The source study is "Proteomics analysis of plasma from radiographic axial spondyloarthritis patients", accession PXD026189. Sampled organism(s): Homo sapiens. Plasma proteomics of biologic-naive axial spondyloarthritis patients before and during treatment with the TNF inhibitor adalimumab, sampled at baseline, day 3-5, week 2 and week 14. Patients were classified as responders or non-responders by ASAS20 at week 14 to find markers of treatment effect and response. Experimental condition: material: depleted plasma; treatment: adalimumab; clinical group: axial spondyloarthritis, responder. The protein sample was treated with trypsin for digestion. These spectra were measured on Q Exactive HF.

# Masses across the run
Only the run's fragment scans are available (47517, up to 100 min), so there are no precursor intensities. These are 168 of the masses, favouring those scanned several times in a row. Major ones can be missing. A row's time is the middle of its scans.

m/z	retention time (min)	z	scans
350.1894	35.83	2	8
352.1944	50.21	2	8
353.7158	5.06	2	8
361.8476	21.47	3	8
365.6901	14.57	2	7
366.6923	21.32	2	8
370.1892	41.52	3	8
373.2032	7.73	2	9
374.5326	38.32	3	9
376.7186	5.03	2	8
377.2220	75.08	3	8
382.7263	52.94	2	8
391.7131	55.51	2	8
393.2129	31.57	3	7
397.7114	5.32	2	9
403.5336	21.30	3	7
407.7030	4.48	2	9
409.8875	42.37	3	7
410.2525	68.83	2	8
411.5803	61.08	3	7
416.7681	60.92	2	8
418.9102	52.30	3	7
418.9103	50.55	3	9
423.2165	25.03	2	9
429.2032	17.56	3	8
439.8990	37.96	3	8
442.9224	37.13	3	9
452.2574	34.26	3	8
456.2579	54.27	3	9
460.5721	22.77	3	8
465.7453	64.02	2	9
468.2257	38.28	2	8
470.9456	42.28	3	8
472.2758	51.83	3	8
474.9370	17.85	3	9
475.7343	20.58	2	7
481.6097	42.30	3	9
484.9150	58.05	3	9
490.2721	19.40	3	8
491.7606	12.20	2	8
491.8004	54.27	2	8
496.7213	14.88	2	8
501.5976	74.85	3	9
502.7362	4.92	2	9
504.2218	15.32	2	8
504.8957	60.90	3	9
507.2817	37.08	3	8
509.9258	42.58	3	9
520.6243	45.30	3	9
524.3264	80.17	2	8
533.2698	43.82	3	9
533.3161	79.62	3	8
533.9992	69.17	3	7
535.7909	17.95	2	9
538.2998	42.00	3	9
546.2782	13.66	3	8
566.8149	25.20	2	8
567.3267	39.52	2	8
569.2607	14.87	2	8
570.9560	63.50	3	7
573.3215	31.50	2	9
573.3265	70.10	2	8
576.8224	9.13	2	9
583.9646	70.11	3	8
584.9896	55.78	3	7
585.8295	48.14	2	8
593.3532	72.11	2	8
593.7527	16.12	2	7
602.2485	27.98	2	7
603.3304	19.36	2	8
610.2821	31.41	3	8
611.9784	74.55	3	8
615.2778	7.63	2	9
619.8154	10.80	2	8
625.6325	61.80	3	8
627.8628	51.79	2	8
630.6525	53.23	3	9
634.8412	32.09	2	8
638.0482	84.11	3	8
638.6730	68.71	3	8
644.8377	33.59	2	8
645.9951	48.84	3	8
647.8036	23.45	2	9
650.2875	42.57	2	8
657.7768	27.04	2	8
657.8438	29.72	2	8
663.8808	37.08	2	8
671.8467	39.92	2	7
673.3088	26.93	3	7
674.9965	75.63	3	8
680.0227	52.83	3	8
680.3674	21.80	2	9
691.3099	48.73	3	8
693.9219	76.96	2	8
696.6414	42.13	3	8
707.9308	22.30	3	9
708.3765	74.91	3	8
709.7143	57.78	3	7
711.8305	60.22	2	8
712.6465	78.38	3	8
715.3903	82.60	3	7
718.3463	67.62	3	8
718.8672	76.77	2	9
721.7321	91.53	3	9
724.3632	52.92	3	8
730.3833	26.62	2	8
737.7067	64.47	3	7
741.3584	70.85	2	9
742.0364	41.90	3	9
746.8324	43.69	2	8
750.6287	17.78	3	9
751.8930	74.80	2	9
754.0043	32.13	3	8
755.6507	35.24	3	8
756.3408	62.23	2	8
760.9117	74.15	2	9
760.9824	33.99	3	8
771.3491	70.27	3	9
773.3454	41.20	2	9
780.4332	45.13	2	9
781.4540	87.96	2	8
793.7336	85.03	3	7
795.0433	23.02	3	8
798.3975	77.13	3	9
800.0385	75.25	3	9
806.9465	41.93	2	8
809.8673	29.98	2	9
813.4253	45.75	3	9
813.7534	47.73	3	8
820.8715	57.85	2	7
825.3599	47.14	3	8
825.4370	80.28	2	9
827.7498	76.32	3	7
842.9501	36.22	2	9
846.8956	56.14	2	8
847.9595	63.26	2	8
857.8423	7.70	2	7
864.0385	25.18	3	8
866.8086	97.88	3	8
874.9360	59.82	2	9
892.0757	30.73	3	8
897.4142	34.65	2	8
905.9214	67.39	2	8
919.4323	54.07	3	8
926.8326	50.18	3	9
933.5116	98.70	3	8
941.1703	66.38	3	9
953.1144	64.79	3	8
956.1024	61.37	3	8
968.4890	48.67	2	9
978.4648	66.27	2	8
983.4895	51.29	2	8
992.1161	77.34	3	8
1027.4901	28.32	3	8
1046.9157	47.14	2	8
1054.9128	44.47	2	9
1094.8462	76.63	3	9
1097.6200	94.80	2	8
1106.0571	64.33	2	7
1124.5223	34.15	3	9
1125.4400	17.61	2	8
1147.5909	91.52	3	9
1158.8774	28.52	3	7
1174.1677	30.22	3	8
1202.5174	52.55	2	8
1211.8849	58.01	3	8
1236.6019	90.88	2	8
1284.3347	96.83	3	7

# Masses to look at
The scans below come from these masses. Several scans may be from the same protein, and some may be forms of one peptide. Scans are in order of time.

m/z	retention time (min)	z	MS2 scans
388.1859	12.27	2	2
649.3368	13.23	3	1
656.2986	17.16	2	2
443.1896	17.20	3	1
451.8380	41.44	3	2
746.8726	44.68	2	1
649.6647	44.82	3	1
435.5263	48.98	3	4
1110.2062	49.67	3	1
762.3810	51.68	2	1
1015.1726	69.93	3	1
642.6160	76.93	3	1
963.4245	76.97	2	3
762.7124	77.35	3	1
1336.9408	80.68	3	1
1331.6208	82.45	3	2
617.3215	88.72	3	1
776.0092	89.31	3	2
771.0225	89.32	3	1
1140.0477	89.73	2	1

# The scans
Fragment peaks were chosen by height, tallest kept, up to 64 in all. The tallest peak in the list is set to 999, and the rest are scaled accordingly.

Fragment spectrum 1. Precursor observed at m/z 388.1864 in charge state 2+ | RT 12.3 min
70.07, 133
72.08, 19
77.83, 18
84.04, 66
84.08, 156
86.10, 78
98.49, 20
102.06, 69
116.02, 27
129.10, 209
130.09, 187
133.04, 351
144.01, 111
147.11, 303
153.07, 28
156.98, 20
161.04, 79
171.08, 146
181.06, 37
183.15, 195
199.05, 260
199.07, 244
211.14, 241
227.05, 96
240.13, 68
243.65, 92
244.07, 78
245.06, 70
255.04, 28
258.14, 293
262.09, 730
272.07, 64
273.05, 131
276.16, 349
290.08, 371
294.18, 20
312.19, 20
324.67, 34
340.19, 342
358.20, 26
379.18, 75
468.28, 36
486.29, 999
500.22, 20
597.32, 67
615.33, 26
Shortlist: unassigned

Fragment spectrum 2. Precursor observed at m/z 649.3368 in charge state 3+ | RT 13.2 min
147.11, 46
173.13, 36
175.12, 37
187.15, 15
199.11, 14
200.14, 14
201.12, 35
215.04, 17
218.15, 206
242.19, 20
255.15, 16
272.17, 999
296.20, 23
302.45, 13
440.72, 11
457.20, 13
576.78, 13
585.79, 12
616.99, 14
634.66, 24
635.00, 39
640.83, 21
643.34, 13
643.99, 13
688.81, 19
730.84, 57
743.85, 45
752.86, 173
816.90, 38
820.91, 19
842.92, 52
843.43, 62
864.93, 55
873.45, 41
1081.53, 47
Shortlist:
1. VTIKPAPETEKRPQDAK with a calcium ion in place of two protons (+37.947 Da); the site is not settled	possible, 40%
2. something unlisted	possible, 60%
Peak identities: 218.15 -> y2 | 752.86 -> y13^2 | 864.93 -> b15^2 | 147.11 -> y1 | 743.85 -> y13-18^2 | 873.45 -> y15^2 | 816.90 -> y14^2 | 173.13 -> a2 | 201.12 -> b2 | 296.20 -> b3-18 | 200.14 -> y2-18 | 643.34 -> parent-18^3 | 440.72 -> y7^2

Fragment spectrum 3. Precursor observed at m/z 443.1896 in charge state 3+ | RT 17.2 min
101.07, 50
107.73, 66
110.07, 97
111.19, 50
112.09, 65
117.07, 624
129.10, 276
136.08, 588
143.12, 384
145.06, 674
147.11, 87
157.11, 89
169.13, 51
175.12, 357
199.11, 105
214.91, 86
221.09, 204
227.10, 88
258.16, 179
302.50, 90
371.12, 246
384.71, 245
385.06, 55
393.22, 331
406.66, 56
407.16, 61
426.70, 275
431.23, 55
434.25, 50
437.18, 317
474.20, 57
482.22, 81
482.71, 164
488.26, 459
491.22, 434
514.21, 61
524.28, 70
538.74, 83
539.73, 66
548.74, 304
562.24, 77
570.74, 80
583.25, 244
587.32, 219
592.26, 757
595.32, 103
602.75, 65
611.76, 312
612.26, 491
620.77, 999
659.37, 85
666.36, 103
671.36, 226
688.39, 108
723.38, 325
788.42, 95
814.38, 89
Shortlist:
1. SGSDEVQVGQQR plus a calcium ion in place of two protons (+37.947 Da), site not determined	probable, 90%
Peak identities: 620.77 -> y11^2 | 592.26 -> y10^2 | 145.06 -> b2 | 117.07 -> a2 | 488.26 -> y4 | 491.22 -> y8^2 | 175.12 -> y1 | 437.18 -> parent-18^3 | 611.76 -> y11-18^2 | 548.74 -> y9^2 | 583.25 -> y10-18^2 | 587.32 -> y5 | 482.71 -> y8-17^2 | 157.11 -> y1-18 | 482.22 -> y8-18^2 | 539.73 -> y9-18^2 | 112.09 -> imm. R-17 | 431.23 -> y3 | 101.07 -> imm. Q

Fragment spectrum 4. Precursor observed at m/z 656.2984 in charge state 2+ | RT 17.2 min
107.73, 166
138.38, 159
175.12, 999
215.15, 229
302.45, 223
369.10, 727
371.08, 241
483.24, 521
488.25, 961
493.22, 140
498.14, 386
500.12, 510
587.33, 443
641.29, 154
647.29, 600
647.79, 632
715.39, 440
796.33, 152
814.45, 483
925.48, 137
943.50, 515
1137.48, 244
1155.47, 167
Relative to scan 3, the neutral mass is about 15.96 Da lighter. The peaks in common include scan 3's y1, y4 and y5.
Shortlist:
1. SGSDEVQVGQQR plus a sodium ion in place of a proton (+21.982 Da), site not determined	probable, 90%
Peak identities: 175.12 -> y1 | 488.25 -> y4 | 369.10 -> b4 | 647.79 -> parent-17^2 | 647.29 -> parent-18^2 | 943.50 -> y8 | 814.45 -> y7 | 587.33 -> y5 | 715.39 -> y6 | 498.14 -> b5 | 1137.48 -> b11 | 925.48 -> y8-18

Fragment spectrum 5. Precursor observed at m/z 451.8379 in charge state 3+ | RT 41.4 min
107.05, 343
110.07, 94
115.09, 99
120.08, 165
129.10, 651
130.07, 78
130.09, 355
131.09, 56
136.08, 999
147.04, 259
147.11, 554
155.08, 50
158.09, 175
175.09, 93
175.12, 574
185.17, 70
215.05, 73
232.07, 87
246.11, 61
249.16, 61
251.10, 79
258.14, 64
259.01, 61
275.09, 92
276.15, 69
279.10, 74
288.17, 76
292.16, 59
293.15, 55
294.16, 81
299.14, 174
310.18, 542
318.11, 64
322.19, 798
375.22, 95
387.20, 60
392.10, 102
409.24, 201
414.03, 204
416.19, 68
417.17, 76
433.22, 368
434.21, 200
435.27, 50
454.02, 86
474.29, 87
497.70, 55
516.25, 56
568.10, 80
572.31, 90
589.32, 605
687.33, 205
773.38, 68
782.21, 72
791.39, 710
Shortlist:
1. AC(cam)EPGVDYVYK with an iron(III) ion in place of three protons (+52.911 Da); the site is not settled	probable, 90%
Peak identities: 136.08 -> imm. Y | 129.10 -> y1-18 | 147.11 -> y1 | 310.18 -> y2 | 130.09 -> y1-17 | 687.33 -> y5 | 414.03 -> b3 | 409.24 -> y3 | 572.31 -> y4 | 232.07 -> b2 | 568.10 -> b5 | 292.16 -> y2-18 | 293.15 -> y2-17

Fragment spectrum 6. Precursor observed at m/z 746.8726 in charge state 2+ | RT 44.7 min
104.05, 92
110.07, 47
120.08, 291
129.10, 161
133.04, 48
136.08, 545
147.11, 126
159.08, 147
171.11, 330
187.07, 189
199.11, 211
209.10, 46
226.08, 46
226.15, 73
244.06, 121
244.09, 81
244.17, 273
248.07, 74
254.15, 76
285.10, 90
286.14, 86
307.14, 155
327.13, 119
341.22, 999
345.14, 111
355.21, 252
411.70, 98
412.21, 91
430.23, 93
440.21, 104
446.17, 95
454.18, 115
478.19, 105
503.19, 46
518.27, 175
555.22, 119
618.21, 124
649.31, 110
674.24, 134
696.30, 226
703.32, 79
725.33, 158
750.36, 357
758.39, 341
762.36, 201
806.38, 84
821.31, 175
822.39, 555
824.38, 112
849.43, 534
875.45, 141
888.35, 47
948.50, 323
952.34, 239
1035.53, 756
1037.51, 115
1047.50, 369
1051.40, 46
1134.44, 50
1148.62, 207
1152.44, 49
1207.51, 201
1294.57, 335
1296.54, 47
Shortlist:
1. GQ(deam)GTLSVVTMYHAK	confident, 98%
Peak identities: 1035.53 -> y9 | 136.08 -> imm. Y | 849.43 -> y7 | 750.36 -> y6 | 948.50 -> y8 | 355.21 -> y3 | 1148.62 -> y10 | 187.07 -> b2 | 518.27 -> y4 | 129.10 -> y1-18 | 159.08 -> a2 | 147.11 -> y1 | 327.13 -> b4-18 | 345.14 -> b4 | 649.31 -> y5 | 440.21 -> b5-18 | 104.05 -> imm. M | 244.09 -> b3 | 110.07 -> imm. H | 226.08 -> b3-18

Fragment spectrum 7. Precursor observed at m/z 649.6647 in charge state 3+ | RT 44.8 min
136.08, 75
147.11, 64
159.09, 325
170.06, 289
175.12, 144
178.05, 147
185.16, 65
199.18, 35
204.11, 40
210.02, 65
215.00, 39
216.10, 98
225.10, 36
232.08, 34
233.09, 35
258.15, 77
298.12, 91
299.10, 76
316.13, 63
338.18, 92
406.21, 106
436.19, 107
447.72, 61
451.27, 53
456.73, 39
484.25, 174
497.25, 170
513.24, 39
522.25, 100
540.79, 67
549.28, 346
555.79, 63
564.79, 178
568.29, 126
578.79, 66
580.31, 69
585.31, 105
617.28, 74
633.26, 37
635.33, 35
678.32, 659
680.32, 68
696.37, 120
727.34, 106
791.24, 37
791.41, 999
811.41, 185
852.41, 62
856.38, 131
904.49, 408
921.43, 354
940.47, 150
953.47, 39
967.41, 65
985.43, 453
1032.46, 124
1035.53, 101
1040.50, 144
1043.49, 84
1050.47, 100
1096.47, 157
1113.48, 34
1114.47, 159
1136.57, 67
Shortlist:
1. RPQDAKN(deam)TMILEIC(cam)TR	confident, 99%
Peak identities: 791.41 -> y6 | 678.32 -> y5 | 904.49 -> y7 | 549.28 -> y4 | 811.41 -> b7 | 497.25 -> b4 | 175.12 -> y1 | 568.29 -> b5 | 696.37 -> b6 | 436.19 -> y3 | 406.21 -> b7^2 | 1035.53 -> y8 | 522.25 -> b9^2 | 1043.49 -> b9 | 1136.57 -> y9 | 578.79 -> b10^2 | 447.72 -> b8-18^2 | 456.73 -> b8^2 | 513.24 -> b9-18^2 | 635.33 -> b11^2 | 233.09 -> int TM

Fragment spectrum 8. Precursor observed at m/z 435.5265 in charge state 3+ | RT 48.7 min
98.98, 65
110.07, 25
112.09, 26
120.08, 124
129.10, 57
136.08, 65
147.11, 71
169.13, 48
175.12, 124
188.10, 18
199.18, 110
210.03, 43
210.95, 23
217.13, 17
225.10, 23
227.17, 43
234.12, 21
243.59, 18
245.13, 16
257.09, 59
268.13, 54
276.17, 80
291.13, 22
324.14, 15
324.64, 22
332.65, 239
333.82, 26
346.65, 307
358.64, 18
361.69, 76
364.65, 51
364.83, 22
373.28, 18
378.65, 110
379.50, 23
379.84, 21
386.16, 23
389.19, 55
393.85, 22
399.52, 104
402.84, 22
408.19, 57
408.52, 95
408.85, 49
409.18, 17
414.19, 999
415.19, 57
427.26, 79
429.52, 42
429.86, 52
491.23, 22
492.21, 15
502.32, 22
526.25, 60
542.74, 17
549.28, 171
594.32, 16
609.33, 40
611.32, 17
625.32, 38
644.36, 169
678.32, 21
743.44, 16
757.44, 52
Shortlist:
1. NTM(ox)ILEIC(cam)TR and a calcium ion in place of two protons (+37.947 Da), position not fixed by the fragments	possible, 40%
2. something unlisted	possible, 60%
Peak identities: 414.19 -> parent-64^3 | 549.28 -> y4 | 175.12 -> y1 | 276.17 -> y2 | 429.86 -> parent-18^3 13C | 429.52 -> parent-18^3 | 112.09 -> imm. R-17 | 358.64 -> y5^2 | 188.10 -> a2

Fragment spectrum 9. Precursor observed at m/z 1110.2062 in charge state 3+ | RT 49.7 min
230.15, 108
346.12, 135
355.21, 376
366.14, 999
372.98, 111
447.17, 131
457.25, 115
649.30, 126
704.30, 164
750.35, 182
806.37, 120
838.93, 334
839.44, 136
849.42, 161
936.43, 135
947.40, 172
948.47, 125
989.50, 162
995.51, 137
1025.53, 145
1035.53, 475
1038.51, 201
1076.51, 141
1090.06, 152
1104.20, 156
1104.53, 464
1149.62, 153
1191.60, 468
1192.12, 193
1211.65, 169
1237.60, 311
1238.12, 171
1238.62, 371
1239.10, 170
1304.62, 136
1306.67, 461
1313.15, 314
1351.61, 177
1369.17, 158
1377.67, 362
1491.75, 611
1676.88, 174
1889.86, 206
Relative to scan 6, this peptide measures about 1835.87 Da heavier. Shared peaks include that scan's y3, y5, y6, y7 and y9.
Shortlist:
1. SEETKENEGFTVTAEGKGQGTLSVVTMYHAK	probable, 90%
Peak identities: 1491.75 -> y14 | 1035.53 -> y9 | 1191.60 -> y23^2 | 1104.53 -> parent-17^3 | 1306.67 -> y12 | 355.21 -> y3 | 1377.67 -> y26^2 | 838.93 -> y16^2 | 1313.15 -> y25^2 | 750.35 -> y6 | 1351.61 -> b12 | 1676.88 -> y16 | 947.40 -> b8 | 704.30 -> b6 | 989.50 -> y19^2 | 849.42 -> y7 | 1369.17 -> y26-17^2 | 1104.20 -> parent-18^3 | 1304.62 -> y25-17^2 | 346.12 -> b3 | 447.17 -> b4 | 649.30 -> y5 | 230.15 -> int TK

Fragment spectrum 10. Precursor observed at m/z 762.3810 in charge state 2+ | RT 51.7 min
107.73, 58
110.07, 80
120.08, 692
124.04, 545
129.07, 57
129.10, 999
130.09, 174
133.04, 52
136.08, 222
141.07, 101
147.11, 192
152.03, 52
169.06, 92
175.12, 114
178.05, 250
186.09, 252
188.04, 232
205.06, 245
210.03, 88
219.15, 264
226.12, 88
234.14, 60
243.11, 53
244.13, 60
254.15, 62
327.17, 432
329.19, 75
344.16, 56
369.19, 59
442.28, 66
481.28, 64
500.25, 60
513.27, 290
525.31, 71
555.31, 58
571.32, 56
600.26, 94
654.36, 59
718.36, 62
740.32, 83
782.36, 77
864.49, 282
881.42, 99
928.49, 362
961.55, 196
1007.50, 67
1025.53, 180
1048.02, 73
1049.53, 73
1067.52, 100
Shortlist:
1. GQGTLSVVTM(ox)YH(ox)AK	possible, 50%
2. something unlisted	possible, 50%
Peak identities: 129.10 -> y1-18 | 186.09 -> b2 | 136.08 -> imm. Y | 147.11 -> y1 | 130.09 -> y1-17 | 1067.52 -> y9 | 881.42 -> y7 | 169.06 -> b2-17 | 110.07 -> imm. H | 344.16 -> b4 | 243.11 -> b3

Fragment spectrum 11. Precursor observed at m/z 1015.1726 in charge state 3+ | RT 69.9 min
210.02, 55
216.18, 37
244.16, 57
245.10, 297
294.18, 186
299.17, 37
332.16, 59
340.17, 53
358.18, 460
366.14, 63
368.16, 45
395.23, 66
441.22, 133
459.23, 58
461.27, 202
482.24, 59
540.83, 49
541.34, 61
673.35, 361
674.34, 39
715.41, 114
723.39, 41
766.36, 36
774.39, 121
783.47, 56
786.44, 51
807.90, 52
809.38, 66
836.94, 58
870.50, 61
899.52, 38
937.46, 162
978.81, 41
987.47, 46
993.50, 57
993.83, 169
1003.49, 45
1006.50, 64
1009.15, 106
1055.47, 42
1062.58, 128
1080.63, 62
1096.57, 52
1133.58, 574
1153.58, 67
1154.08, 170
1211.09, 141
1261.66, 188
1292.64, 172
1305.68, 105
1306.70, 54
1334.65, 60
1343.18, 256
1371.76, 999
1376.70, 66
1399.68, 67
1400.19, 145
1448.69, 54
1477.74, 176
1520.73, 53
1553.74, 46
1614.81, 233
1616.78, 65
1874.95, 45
Shortlist: no confident match
Several fragments fit a peptide of similar m/z: M(ox)PITYDNGFLFIHTDKPVYTPDQSVK, charge 3, m/z 1014.84; its peaks: 245.10 -> b2 | 358.18 -> b3 | 459.23 -> b4 | 461.27 -> y4 | 673.35 -> y6 | 774.39 -> y7 | 937.46 -> y8 | 1133.58 -> y10 | 1376.70 -> y12 | 1614.81 -> y14 | 1874.95 -> y16

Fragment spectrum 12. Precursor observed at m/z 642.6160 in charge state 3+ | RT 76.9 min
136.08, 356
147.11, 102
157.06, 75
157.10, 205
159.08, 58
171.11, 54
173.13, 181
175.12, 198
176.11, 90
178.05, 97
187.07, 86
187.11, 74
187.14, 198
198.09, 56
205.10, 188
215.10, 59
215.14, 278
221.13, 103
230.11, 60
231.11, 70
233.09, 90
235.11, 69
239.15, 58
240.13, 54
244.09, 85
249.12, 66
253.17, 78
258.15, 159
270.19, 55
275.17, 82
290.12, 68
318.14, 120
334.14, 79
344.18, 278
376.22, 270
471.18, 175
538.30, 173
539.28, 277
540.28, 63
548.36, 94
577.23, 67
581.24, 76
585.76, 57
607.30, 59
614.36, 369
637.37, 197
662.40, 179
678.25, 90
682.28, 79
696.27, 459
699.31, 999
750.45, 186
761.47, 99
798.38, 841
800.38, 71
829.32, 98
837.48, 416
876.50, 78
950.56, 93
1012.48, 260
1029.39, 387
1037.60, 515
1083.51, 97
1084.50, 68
Shortlist:
1. TMGYQDFADVVC(cam)YTQK	confident, 99%
Peak identities: 699.31 -> y5 | 798.38 -> y6 | 696.27 -> b6 | 1029.39 -> b9 | 136.08 -> imm. Y | 539.28 -> y4 | 376.22 -> y3 | 1012.48 -> y8 | 205.10 -> a2 | 258.15 -> y2-17 | 147.11 -> y1 | 1083.51 -> y9 | 233.09 -> b2 | 678.25 -> b6-18 | 187.07 -> int AD | 244.09 -> int QD | 275.17 -> y2 | 334.14 -> int DFA | 682.28 -> y5-17 | 581.24 -> b5 | 187.11 -> int DV-28 | 290.12 -> b3 | 230.11 -> int TQ | 215.10 -> int DV | 159.08 -> int AD-28

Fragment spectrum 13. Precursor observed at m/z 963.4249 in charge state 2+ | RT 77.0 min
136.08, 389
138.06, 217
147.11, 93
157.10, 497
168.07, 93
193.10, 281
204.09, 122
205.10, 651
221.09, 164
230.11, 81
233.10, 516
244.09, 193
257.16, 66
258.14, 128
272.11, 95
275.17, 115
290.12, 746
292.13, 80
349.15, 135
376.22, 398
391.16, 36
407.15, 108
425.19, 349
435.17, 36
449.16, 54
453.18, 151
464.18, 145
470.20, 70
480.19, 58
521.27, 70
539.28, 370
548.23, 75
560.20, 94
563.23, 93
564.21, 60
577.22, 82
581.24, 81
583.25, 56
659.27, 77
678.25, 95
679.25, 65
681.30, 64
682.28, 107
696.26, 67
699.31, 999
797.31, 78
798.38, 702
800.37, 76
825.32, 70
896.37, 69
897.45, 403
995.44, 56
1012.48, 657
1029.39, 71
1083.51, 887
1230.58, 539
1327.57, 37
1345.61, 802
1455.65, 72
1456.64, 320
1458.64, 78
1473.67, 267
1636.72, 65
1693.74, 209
The same neutral mass as scan 12, at another charge and at about the same time. The peaks in common include that scan's y1, y2, y3, y4, y5, y6, y8 and y9.
Shortlist:
1. TMGYQDFADVVC(cam)YTQK	confident, 99%
Peak identities: 699.31 -> y5 | 1083.51 -> y9 | 1345.61 -> y11 | 290.12 -> b3 | 798.38 -> y6 | 1012.48 -> y8 | 205.10 -> a2 | 1230.58 -> y10 | 233.10 -> b2 | 897.45 -> y7 | 376.22 -> y3 | 136.08 -> imm. Y | 539.28 -> y4 | 425.19 -> a4 | 1456.64 -> y12-17 | 193.10 -> int GY-28 | 1473.67 -> y12 | 1693.74 -> y14 | 244.09 -> int QD | 221.09 -> int GY | 453.18 -> b4 | 464.18 -> int GYQD | 349.15 -> int GYQ | 258.14 -> y2-17 | 275.17 -> y2 | 682.28 -> y5-17 | 678.25 -> b6-18 | 272.11 -> b3-18 | 563.23 -> b5-18 | 147.11 -> y1 | 581.24 -> b5 | 230.11 -> int TQ | 292.13 -> int YQ | 1455.65 -> y12-18 | 1029.39 -> b9 | 825.32 -> b7-18 | 521.27 -> y4-18 | 896.37 -> b8-18 | 696.26 -> b6 | 257.16 -> y2-18 | 1636.72 -> y13 | 679.25 -> b6-17 | 681.30 -> y5-18 | 564.21 -> b5-17 | 480.19 -> int MGYQ | 995.44 -> y8-17 | 435.17 -> b4-18 | 391.16 -> int QDF

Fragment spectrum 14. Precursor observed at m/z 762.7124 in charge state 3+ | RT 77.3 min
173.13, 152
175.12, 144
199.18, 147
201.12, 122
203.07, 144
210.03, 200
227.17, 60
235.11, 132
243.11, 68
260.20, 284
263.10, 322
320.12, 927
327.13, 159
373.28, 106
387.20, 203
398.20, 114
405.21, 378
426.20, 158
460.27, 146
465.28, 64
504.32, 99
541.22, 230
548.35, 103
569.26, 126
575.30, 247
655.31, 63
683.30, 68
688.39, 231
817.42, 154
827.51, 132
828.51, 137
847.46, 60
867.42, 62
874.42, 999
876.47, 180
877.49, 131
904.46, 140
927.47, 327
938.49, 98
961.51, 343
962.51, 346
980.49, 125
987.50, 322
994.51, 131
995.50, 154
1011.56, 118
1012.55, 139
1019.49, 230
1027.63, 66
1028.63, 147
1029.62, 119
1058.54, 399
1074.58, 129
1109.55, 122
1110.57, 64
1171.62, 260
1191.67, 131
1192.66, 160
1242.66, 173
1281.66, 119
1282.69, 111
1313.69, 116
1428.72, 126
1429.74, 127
Shortlist:
1. FDGIPDNVDAALALPAHSYSGR	confident, 99%
Peak identities: 874.42 -> y8 | 320.12 -> b3 | 1058.54 -> y10 | 927.47 -> y18^2 | 263.10 -> b2 | 987.50 -> y9 | 1171.62 -> y11 | 541.22 -> int PDNVD | 1242.66 -> y12 | 327.13 -> int PDN | 426.20 -> int PDNV | 175.12 -> y1 | 235.11 -> a2 | 569.26 -> y5 | 1428.72 -> y14 | 1313.69 -> y13

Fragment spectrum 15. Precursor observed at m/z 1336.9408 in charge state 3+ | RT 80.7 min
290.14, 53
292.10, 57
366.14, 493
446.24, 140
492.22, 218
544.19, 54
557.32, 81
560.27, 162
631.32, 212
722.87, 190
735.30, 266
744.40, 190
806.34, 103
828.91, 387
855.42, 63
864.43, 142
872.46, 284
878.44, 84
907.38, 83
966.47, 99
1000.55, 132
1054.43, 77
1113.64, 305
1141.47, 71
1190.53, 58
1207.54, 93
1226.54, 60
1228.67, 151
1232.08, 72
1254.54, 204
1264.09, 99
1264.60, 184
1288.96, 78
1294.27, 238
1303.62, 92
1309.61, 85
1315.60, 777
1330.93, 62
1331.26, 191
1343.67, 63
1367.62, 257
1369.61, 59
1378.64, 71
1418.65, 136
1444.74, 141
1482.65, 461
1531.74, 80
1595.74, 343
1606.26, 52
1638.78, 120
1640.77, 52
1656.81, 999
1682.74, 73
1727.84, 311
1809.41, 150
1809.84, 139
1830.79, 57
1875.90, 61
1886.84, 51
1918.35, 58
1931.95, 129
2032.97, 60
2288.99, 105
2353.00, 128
Shortlist:
1. YRGDQDATM(ox)SILDISMM(diox)TGFAPDTDDLKQLANGVDR	possible, 45%
2. YRGDQDATM(ox)SILDISM(diox)MTGFAPDTDDLKQLANGVDR	possible, 45%
Too few site-determining ions to place the modification firmly.
Peak identities, taking the likeliest candidate: 1656.81 -> y15 | 1482.65 -> b13 | 828.91 -> y15^2 | 1595.74 -> b14 | 1727.84 -> y16 | 1113.64 -> y10 | 872.46 -> y8 | 735.30 -> b6 | 1367.62 -> b12 | 492.22 -> b4 | 631.32 -> y6 | 1254.54 -> b11 | 1331.26 -> parent-17^3 | 722.87 -> y13^2 | 744.40 -> y7 | 1264.60 -> y23^2 13C | 560.27 -> y5 | 1228.67 -> y11 | 864.43 -> y16^2 | 1444.74 -> y13 | 446.24 -> y4 | 1418.65 -> b13-64 | 1000.55 -> y9 | 1931.95 -> y18 | 2353.00 -> b21 | 1638.78 -> y15-18 | 806.34 -> b7 | 966.47 -> y18^2 | 1264.09 -> y23^2 | 1207.54 -> y22^2 | 1303.62 -> b12-64 | 907.38 -> b8 | 557.32 -> y10^2 | 1531.74 -> b14-64 | 1054.43 -> b9 | 1682.74 -> b15 | 1141.47 -> b10 | 1343.67 -> y12 | 855.42 -> y8-17 | 1330.93 -> parent-18^3 | 1226.54 -> a11 | 2032.97 -> y19 | 1369.61 -> y25-17^2 | 544.19 -> int PDTDD | 290.14 -> y2

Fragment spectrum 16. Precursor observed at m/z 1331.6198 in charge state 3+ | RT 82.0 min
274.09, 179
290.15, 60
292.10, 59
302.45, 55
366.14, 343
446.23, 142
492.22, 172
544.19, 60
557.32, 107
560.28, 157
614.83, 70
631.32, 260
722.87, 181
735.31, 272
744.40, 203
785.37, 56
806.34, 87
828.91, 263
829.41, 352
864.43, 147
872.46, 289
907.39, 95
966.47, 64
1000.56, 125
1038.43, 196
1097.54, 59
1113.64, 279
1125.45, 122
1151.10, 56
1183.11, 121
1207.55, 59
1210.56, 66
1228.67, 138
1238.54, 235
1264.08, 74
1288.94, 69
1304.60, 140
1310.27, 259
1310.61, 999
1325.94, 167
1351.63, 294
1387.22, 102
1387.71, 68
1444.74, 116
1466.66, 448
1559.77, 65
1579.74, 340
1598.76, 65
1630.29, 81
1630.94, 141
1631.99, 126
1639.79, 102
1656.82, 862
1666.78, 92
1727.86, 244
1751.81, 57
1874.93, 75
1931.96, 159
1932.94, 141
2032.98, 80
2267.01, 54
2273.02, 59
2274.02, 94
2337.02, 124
Shortlist:
1. YRGDQDATMSILDISM(ox)M(ox)TGFAPDTDDLKQLANGVDR	confident, 99%
Peak identities: 1656.82 -> y15 | 1466.66 -> b13 | 829.41 -> y15^2 13C | 1579.74 -> b14 | 1351.63 -> b12 | 872.46 -> y8 | 1113.64 -> y10 | 735.31 -> b6 | 828.91 -> y15^2 | 631.32 -> y6 | 1727.86 -> y16 | 1238.54 -> b11 | 744.40 -> y7 | 1038.43 -> b9 | 722.87 -> y13^2 | 492.22 -> b4 | 1325.94 -> parent-17^3 | 1931.96 -> y18 | 560.28 -> y5 | 864.43 -> y16^2 | 446.23 -> y4 | 1228.67 -> y11 | 1000.56 -> y9 | 2337.02 -> b21 | 1125.45 -> b10 | 1444.74 -> y13 | 557.32 -> y10^2 | 1639.79 -> y15-17 | 907.39 -> b8 | 2274.02 -> b21-64 13C | 1666.78 -> b15 | 806.34 -> b7 | 2032.98 -> y19 | 1874.93 -> y17 | 1264.08 -> y23^2 | 614.83 -> y11^2 | 1559.77 -> y14 | 966.47 -> y18^2 | 544.19 -> int PDTDD | 290.15 -> y2 | 2273.02 -> b21-64 | 1207.55 -> y22^2

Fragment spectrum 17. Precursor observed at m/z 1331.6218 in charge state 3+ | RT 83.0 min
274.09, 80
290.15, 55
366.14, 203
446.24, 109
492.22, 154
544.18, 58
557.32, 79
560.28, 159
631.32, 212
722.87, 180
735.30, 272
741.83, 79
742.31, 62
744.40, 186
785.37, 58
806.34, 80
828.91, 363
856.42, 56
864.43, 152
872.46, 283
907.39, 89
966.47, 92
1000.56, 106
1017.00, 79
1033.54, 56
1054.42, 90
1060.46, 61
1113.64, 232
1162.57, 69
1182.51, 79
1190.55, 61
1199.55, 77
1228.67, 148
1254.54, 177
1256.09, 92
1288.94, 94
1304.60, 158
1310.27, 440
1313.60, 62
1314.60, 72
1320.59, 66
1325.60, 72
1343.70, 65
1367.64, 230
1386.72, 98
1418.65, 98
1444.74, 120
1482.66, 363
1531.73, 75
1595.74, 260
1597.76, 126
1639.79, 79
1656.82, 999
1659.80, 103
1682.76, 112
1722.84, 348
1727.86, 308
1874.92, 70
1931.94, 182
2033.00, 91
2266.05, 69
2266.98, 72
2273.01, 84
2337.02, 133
The same precursor as scan 16. A modification may sit on another residue here, which would move the fragments between the two sites. Shared peaks include scan 16's y15, y15^2, y16, y16^2, y17, y18, y18^2 and y19.
Shortlist:
1. YRGDQDATM(ox)SILDISMM(ox)TGFAPDTDDLKQLANGVDR	possible, 50%
2. YRGDQDATM(ox)SILDISM(ox)MTGFAPDTDDLKQLANGVDR	possible, 45%
Too few site-determining ions to place the modification firmly.
Peak identities, taking the likeliest candidate: 1656.82 -> y15 | 828.91 -> y15^2 | 1482.66 -> b13 | 1727.86 -> y16 | 872.46 -> y8 | 735.30 -> b6 | 1595.74 -> b14 | 1113.64 -> y10 | 1367.64 -> b12 | 631.32 -> y6 | 744.40 -> y7 | 1931.94 -> y18 | 722.87 -> y13^2 | 1254.54 -> b11 | 560.28 -> y5 | 1304.60 -> y24-18^2 | 492.22 -> b4 | 864.43 -> y16^2 | 1228.67 -> y11 | 2337.02 -> b21 | 1444.74 -> y13 | 1682.76 -> b15 | 446.24 -> y4 | 1000.56 -> y9 | 1418.65 -> b13-64 | 966.47 -> y18^2 | 1256.09 -> y23^2 | 2033.00 -> y19 | 1054.42 -> b9 | 907.39 -> b8 | 2273.01 -> b21-64 | 806.34 -> b7 | 557.32 -> y10^2 | 741.83 -> b13^2 | 1639.79 -> y15-17 | 1017.00 -> y19^2 | 1199.55 -> y22^2 | 1531.73 -> b14-64 | 1874.92 -> y17 | 1343.70 -> y12 | 1313.60 -> y24^2 | 1190.55 -> y22-18^2 | 290.15 -> y2

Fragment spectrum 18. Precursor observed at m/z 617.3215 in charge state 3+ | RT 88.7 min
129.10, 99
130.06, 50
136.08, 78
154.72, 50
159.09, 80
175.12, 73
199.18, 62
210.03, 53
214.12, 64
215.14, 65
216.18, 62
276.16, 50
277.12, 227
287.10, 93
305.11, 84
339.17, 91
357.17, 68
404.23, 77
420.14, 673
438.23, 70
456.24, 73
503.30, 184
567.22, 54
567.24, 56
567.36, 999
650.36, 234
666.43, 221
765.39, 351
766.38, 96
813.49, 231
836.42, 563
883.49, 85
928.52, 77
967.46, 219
Shortlist:
1. EINVISNIMADFVQTR	confident, 99%
Peak identities: 836.42 -> y7 | 765.39 -> y6 | 650.36 -> y5 | 967.46 -> y8 | 503.30 -> y4 | 339.17 -> b3-18 | 883.49 -> b8 | 404.23 -> y3 | 456.24 -> b4 | 175.12 -> y1 | 438.23 -> b4-18 | 357.17 -> b3 | 215.14 -> a2 | 276.16 -> y2

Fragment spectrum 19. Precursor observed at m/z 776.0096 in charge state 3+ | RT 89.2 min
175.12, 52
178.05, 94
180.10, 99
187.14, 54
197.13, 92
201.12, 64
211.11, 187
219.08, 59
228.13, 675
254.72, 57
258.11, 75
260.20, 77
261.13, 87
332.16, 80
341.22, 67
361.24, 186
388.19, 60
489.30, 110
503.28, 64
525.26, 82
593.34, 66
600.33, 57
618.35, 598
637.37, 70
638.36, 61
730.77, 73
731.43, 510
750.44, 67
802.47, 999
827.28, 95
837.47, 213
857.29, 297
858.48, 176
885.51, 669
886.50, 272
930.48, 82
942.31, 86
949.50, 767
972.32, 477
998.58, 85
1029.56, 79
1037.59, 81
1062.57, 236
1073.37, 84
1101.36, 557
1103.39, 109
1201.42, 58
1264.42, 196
Shortlist:
1. VQLSNDFDEYIM(ox)AIEQTIK, carrying an iron(III) ion in place of three protons (+52.911 Da) at an undetermined site	probable, 90%
Peak identities: 802.47 -> y7 | 949.50 -> y8 | 228.13 -> b2 | 885.51 -> y8-64 | 618.35 -> y5 | 1101.36 -> b9 | 731.43 -> y6 | 972.32 -> b8 | 857.29 -> b7 | 1062.57 -> y9 | 1264.42 -> b10 | 211.11 -> b2-17 | 361.24 -> y3 | 489.30 -> y4 | 261.13 -> int IM(ox) | 998.58 -> y9-64 | 1073.37 -> a9 | 525.26 -> b5-17 | 332.16 -> int IM(ox)A | 260.20 -> y2 | 258.11 -> int EQ | 341.22 -> b3 | 201.12 -> int LS | 219.08 -> int M(ox)A | 600.33 -> y5-18

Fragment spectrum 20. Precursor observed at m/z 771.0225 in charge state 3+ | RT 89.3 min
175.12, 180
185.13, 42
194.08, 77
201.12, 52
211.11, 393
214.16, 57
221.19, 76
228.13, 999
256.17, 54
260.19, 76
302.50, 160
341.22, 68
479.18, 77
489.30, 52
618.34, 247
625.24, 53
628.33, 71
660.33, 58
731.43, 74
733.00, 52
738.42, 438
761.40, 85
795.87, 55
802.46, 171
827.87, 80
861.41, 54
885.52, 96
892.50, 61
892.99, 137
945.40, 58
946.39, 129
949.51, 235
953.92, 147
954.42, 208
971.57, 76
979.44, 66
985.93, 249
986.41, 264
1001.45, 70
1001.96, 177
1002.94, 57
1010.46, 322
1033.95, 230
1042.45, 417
Compared with scan 19, the neutral mass is about 14.96 Da lighter. Recurring here: scan 19's b2, b3, y2, y4, y5, y6, y7 and y8.
Shortlist:
1. VQLSNDFDEYIM(ox)AIEQTIK with a potassium ion in place of a proton (+37.956 Da) (unlocalised)	probable, 90%
Peak identities: 228.13 -> b2 | 1042.45 -> y17^2 | 211.11 -> b2-17 | 1010.46 -> y17-64^2 | 985.93 -> y16^2 | 618.34 -> y5 | 949.51 -> y8 | 1033.95 -> y17-17^2 | 954.42 -> y16-64^2 13C | 802.46 -> y7 | 953.92 -> y16-64^2 | 827.87 -> y13^2 | 260.19 -> y2 | 731.43 -> y6 | 341.22 -> b3 | 795.87 -> y13-64^2 | 201.12 -> int LS | 489.30 -> y4 | 185.13 -> int AI

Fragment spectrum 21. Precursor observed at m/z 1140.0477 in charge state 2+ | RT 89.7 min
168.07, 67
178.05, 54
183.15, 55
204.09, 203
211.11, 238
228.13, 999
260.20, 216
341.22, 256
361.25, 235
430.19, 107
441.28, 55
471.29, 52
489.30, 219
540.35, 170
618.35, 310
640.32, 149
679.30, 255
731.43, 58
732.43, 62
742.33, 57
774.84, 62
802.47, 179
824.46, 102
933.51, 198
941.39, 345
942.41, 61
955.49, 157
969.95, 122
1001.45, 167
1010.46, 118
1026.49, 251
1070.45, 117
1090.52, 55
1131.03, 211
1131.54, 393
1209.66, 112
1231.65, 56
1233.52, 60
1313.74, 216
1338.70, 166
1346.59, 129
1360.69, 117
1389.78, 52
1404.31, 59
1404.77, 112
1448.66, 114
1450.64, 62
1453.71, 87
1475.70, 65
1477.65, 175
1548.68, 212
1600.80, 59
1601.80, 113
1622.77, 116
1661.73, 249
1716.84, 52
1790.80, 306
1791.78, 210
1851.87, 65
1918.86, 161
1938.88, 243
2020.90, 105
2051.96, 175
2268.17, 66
Relative to scan 20, the neutral mass is about 31.96 Da lighter. The peaks in common include scan 20's b2, b3, y2, y4, y5, y6 and y7. Shifted by that mass, divided by the ion's charge: scan 20's y16^2 to 969.95, y17^2 to 1026.49.
Shortlist:
1. VQLSNDFDEYIMAIEQTIK and a sodium ion in place of a proton (+21.982 Da), position not fixed by the fragments	probable, 90%
Peak identities: 228.13 -> b2 | 1131.54 -> parent-17^2 | 941.39 -> b8 | 618.35 -> y5 | 1790.80 -> b15 | 341.22 -> b3 | 679.30 -> b6 | 1026.49 -> y17^2 | 1661.73 -> b14 | 1938.88 -> y16 | 211.11 -> b2-17 | 361.25 -> y3 | 489.30 -> y4 | 260.20 -> y2 | 1548.68 -> b13 | 1131.03 -> parent-18^2 | 933.51 -> y8 | 802.47 -> y7 | 2051.96 -> y17 | 1477.65 -> b12 | 1338.70 -> y11 | 1918.86 -> b16 | 1346.59 -> b11 | 969.95 -> y16^2 | 1070.45 -> b9 | 1601.80 -> y13 13C | 1209.66 -> y10 | 1453.71 -> y12 | 1851.87 -> y15 | 1233.52 -> b10 | 1600.80 -> y13 | 731.43 -> y6 | 1090.52 -> y18^2 | 471.29 -> y4-18

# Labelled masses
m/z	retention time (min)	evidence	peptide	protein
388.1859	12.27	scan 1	unknown	-
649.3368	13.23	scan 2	VTIKPAPETEKRPQDAK + a calcium ion in place of two protons (+37.947 Da) (site open) (only a guess)	C3, if the peptide is right
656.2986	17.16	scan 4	SGSDEVQVGQQR plus a sodium ion in place of a proton (+21.982 Da), site not determined	C3
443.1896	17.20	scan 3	SGSDEVQVGQQR and a calcium ion in place of two protons (+37.947 Da), position not fixed by the fragments	C3
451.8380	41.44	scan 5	AC(cam)EPGVDYVYK plus an iron(III) ion in place of three protons (+52.911 Da), site not determined	C3
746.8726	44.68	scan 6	GQ(deam)GTLSVVTMYHAK	C3
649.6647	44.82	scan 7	RPQDAKN(deam)TMILEIC(cam)TR	C3
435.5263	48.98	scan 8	NTM(ox)ILEIC(cam)TR with a calcium ion in place of two protons (+37.947 Da); the site is not settled (only a guess)	C3, if the peptide is right
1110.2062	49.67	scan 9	SEETKENEGFTVTAEGKGQGTLSVVTMYHAK	C3
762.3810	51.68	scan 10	GQGTLSVVTM(ox)YH(ox)AK (uncertain)	C3, if the peptide is right
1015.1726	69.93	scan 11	unknown	-
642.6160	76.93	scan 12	TMGYQDFADVVC(cam)YTQK	CFI
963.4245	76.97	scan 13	TMGYQDFADVVC(cam)YTQK	CFI
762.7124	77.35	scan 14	FDGIPDNVDAALALPAHSYSGR	VTN
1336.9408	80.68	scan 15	YRGDQDATM(ox)SILDISMM(diox)TGFAPDTDDLKQLANGVDR (site uncertain)	C3
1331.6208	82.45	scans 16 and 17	YRGDQDATMSILDISM(ox)M(ox)TGFAPDTDDLKQLANGVDR	C3
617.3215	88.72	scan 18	EINVISNIMADFVQTR	CETP
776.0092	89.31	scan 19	VQLSNDFDEYIM(ox)AIEQTIK plus an iron(III) ion in place of three protons (+52.911 Da), site not determined	C3
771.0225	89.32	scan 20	VQLSNDFDEYIM(ox)AIEQTIK and a potassium ion in place of a proton (+37.956 Da), position not fixed by the fragments	C3
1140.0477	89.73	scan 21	VQLSNDFDEYIMAIEQTIK and a sodium ion in place of a proton (+21.982 Da), position not fixed by the fragments	C3

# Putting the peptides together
- Scans 3, 4, 5, 6, 7, 9, 15, 16, 17, 19, 20 and 21: 7 peptides of Complement C3 (C3, P01024). These scans cover residues 1321-1351, 1376-1427, 1536-1546 and 1552-1582 of its 1663 residues. Scans 2, 8 and 10 may belong here too.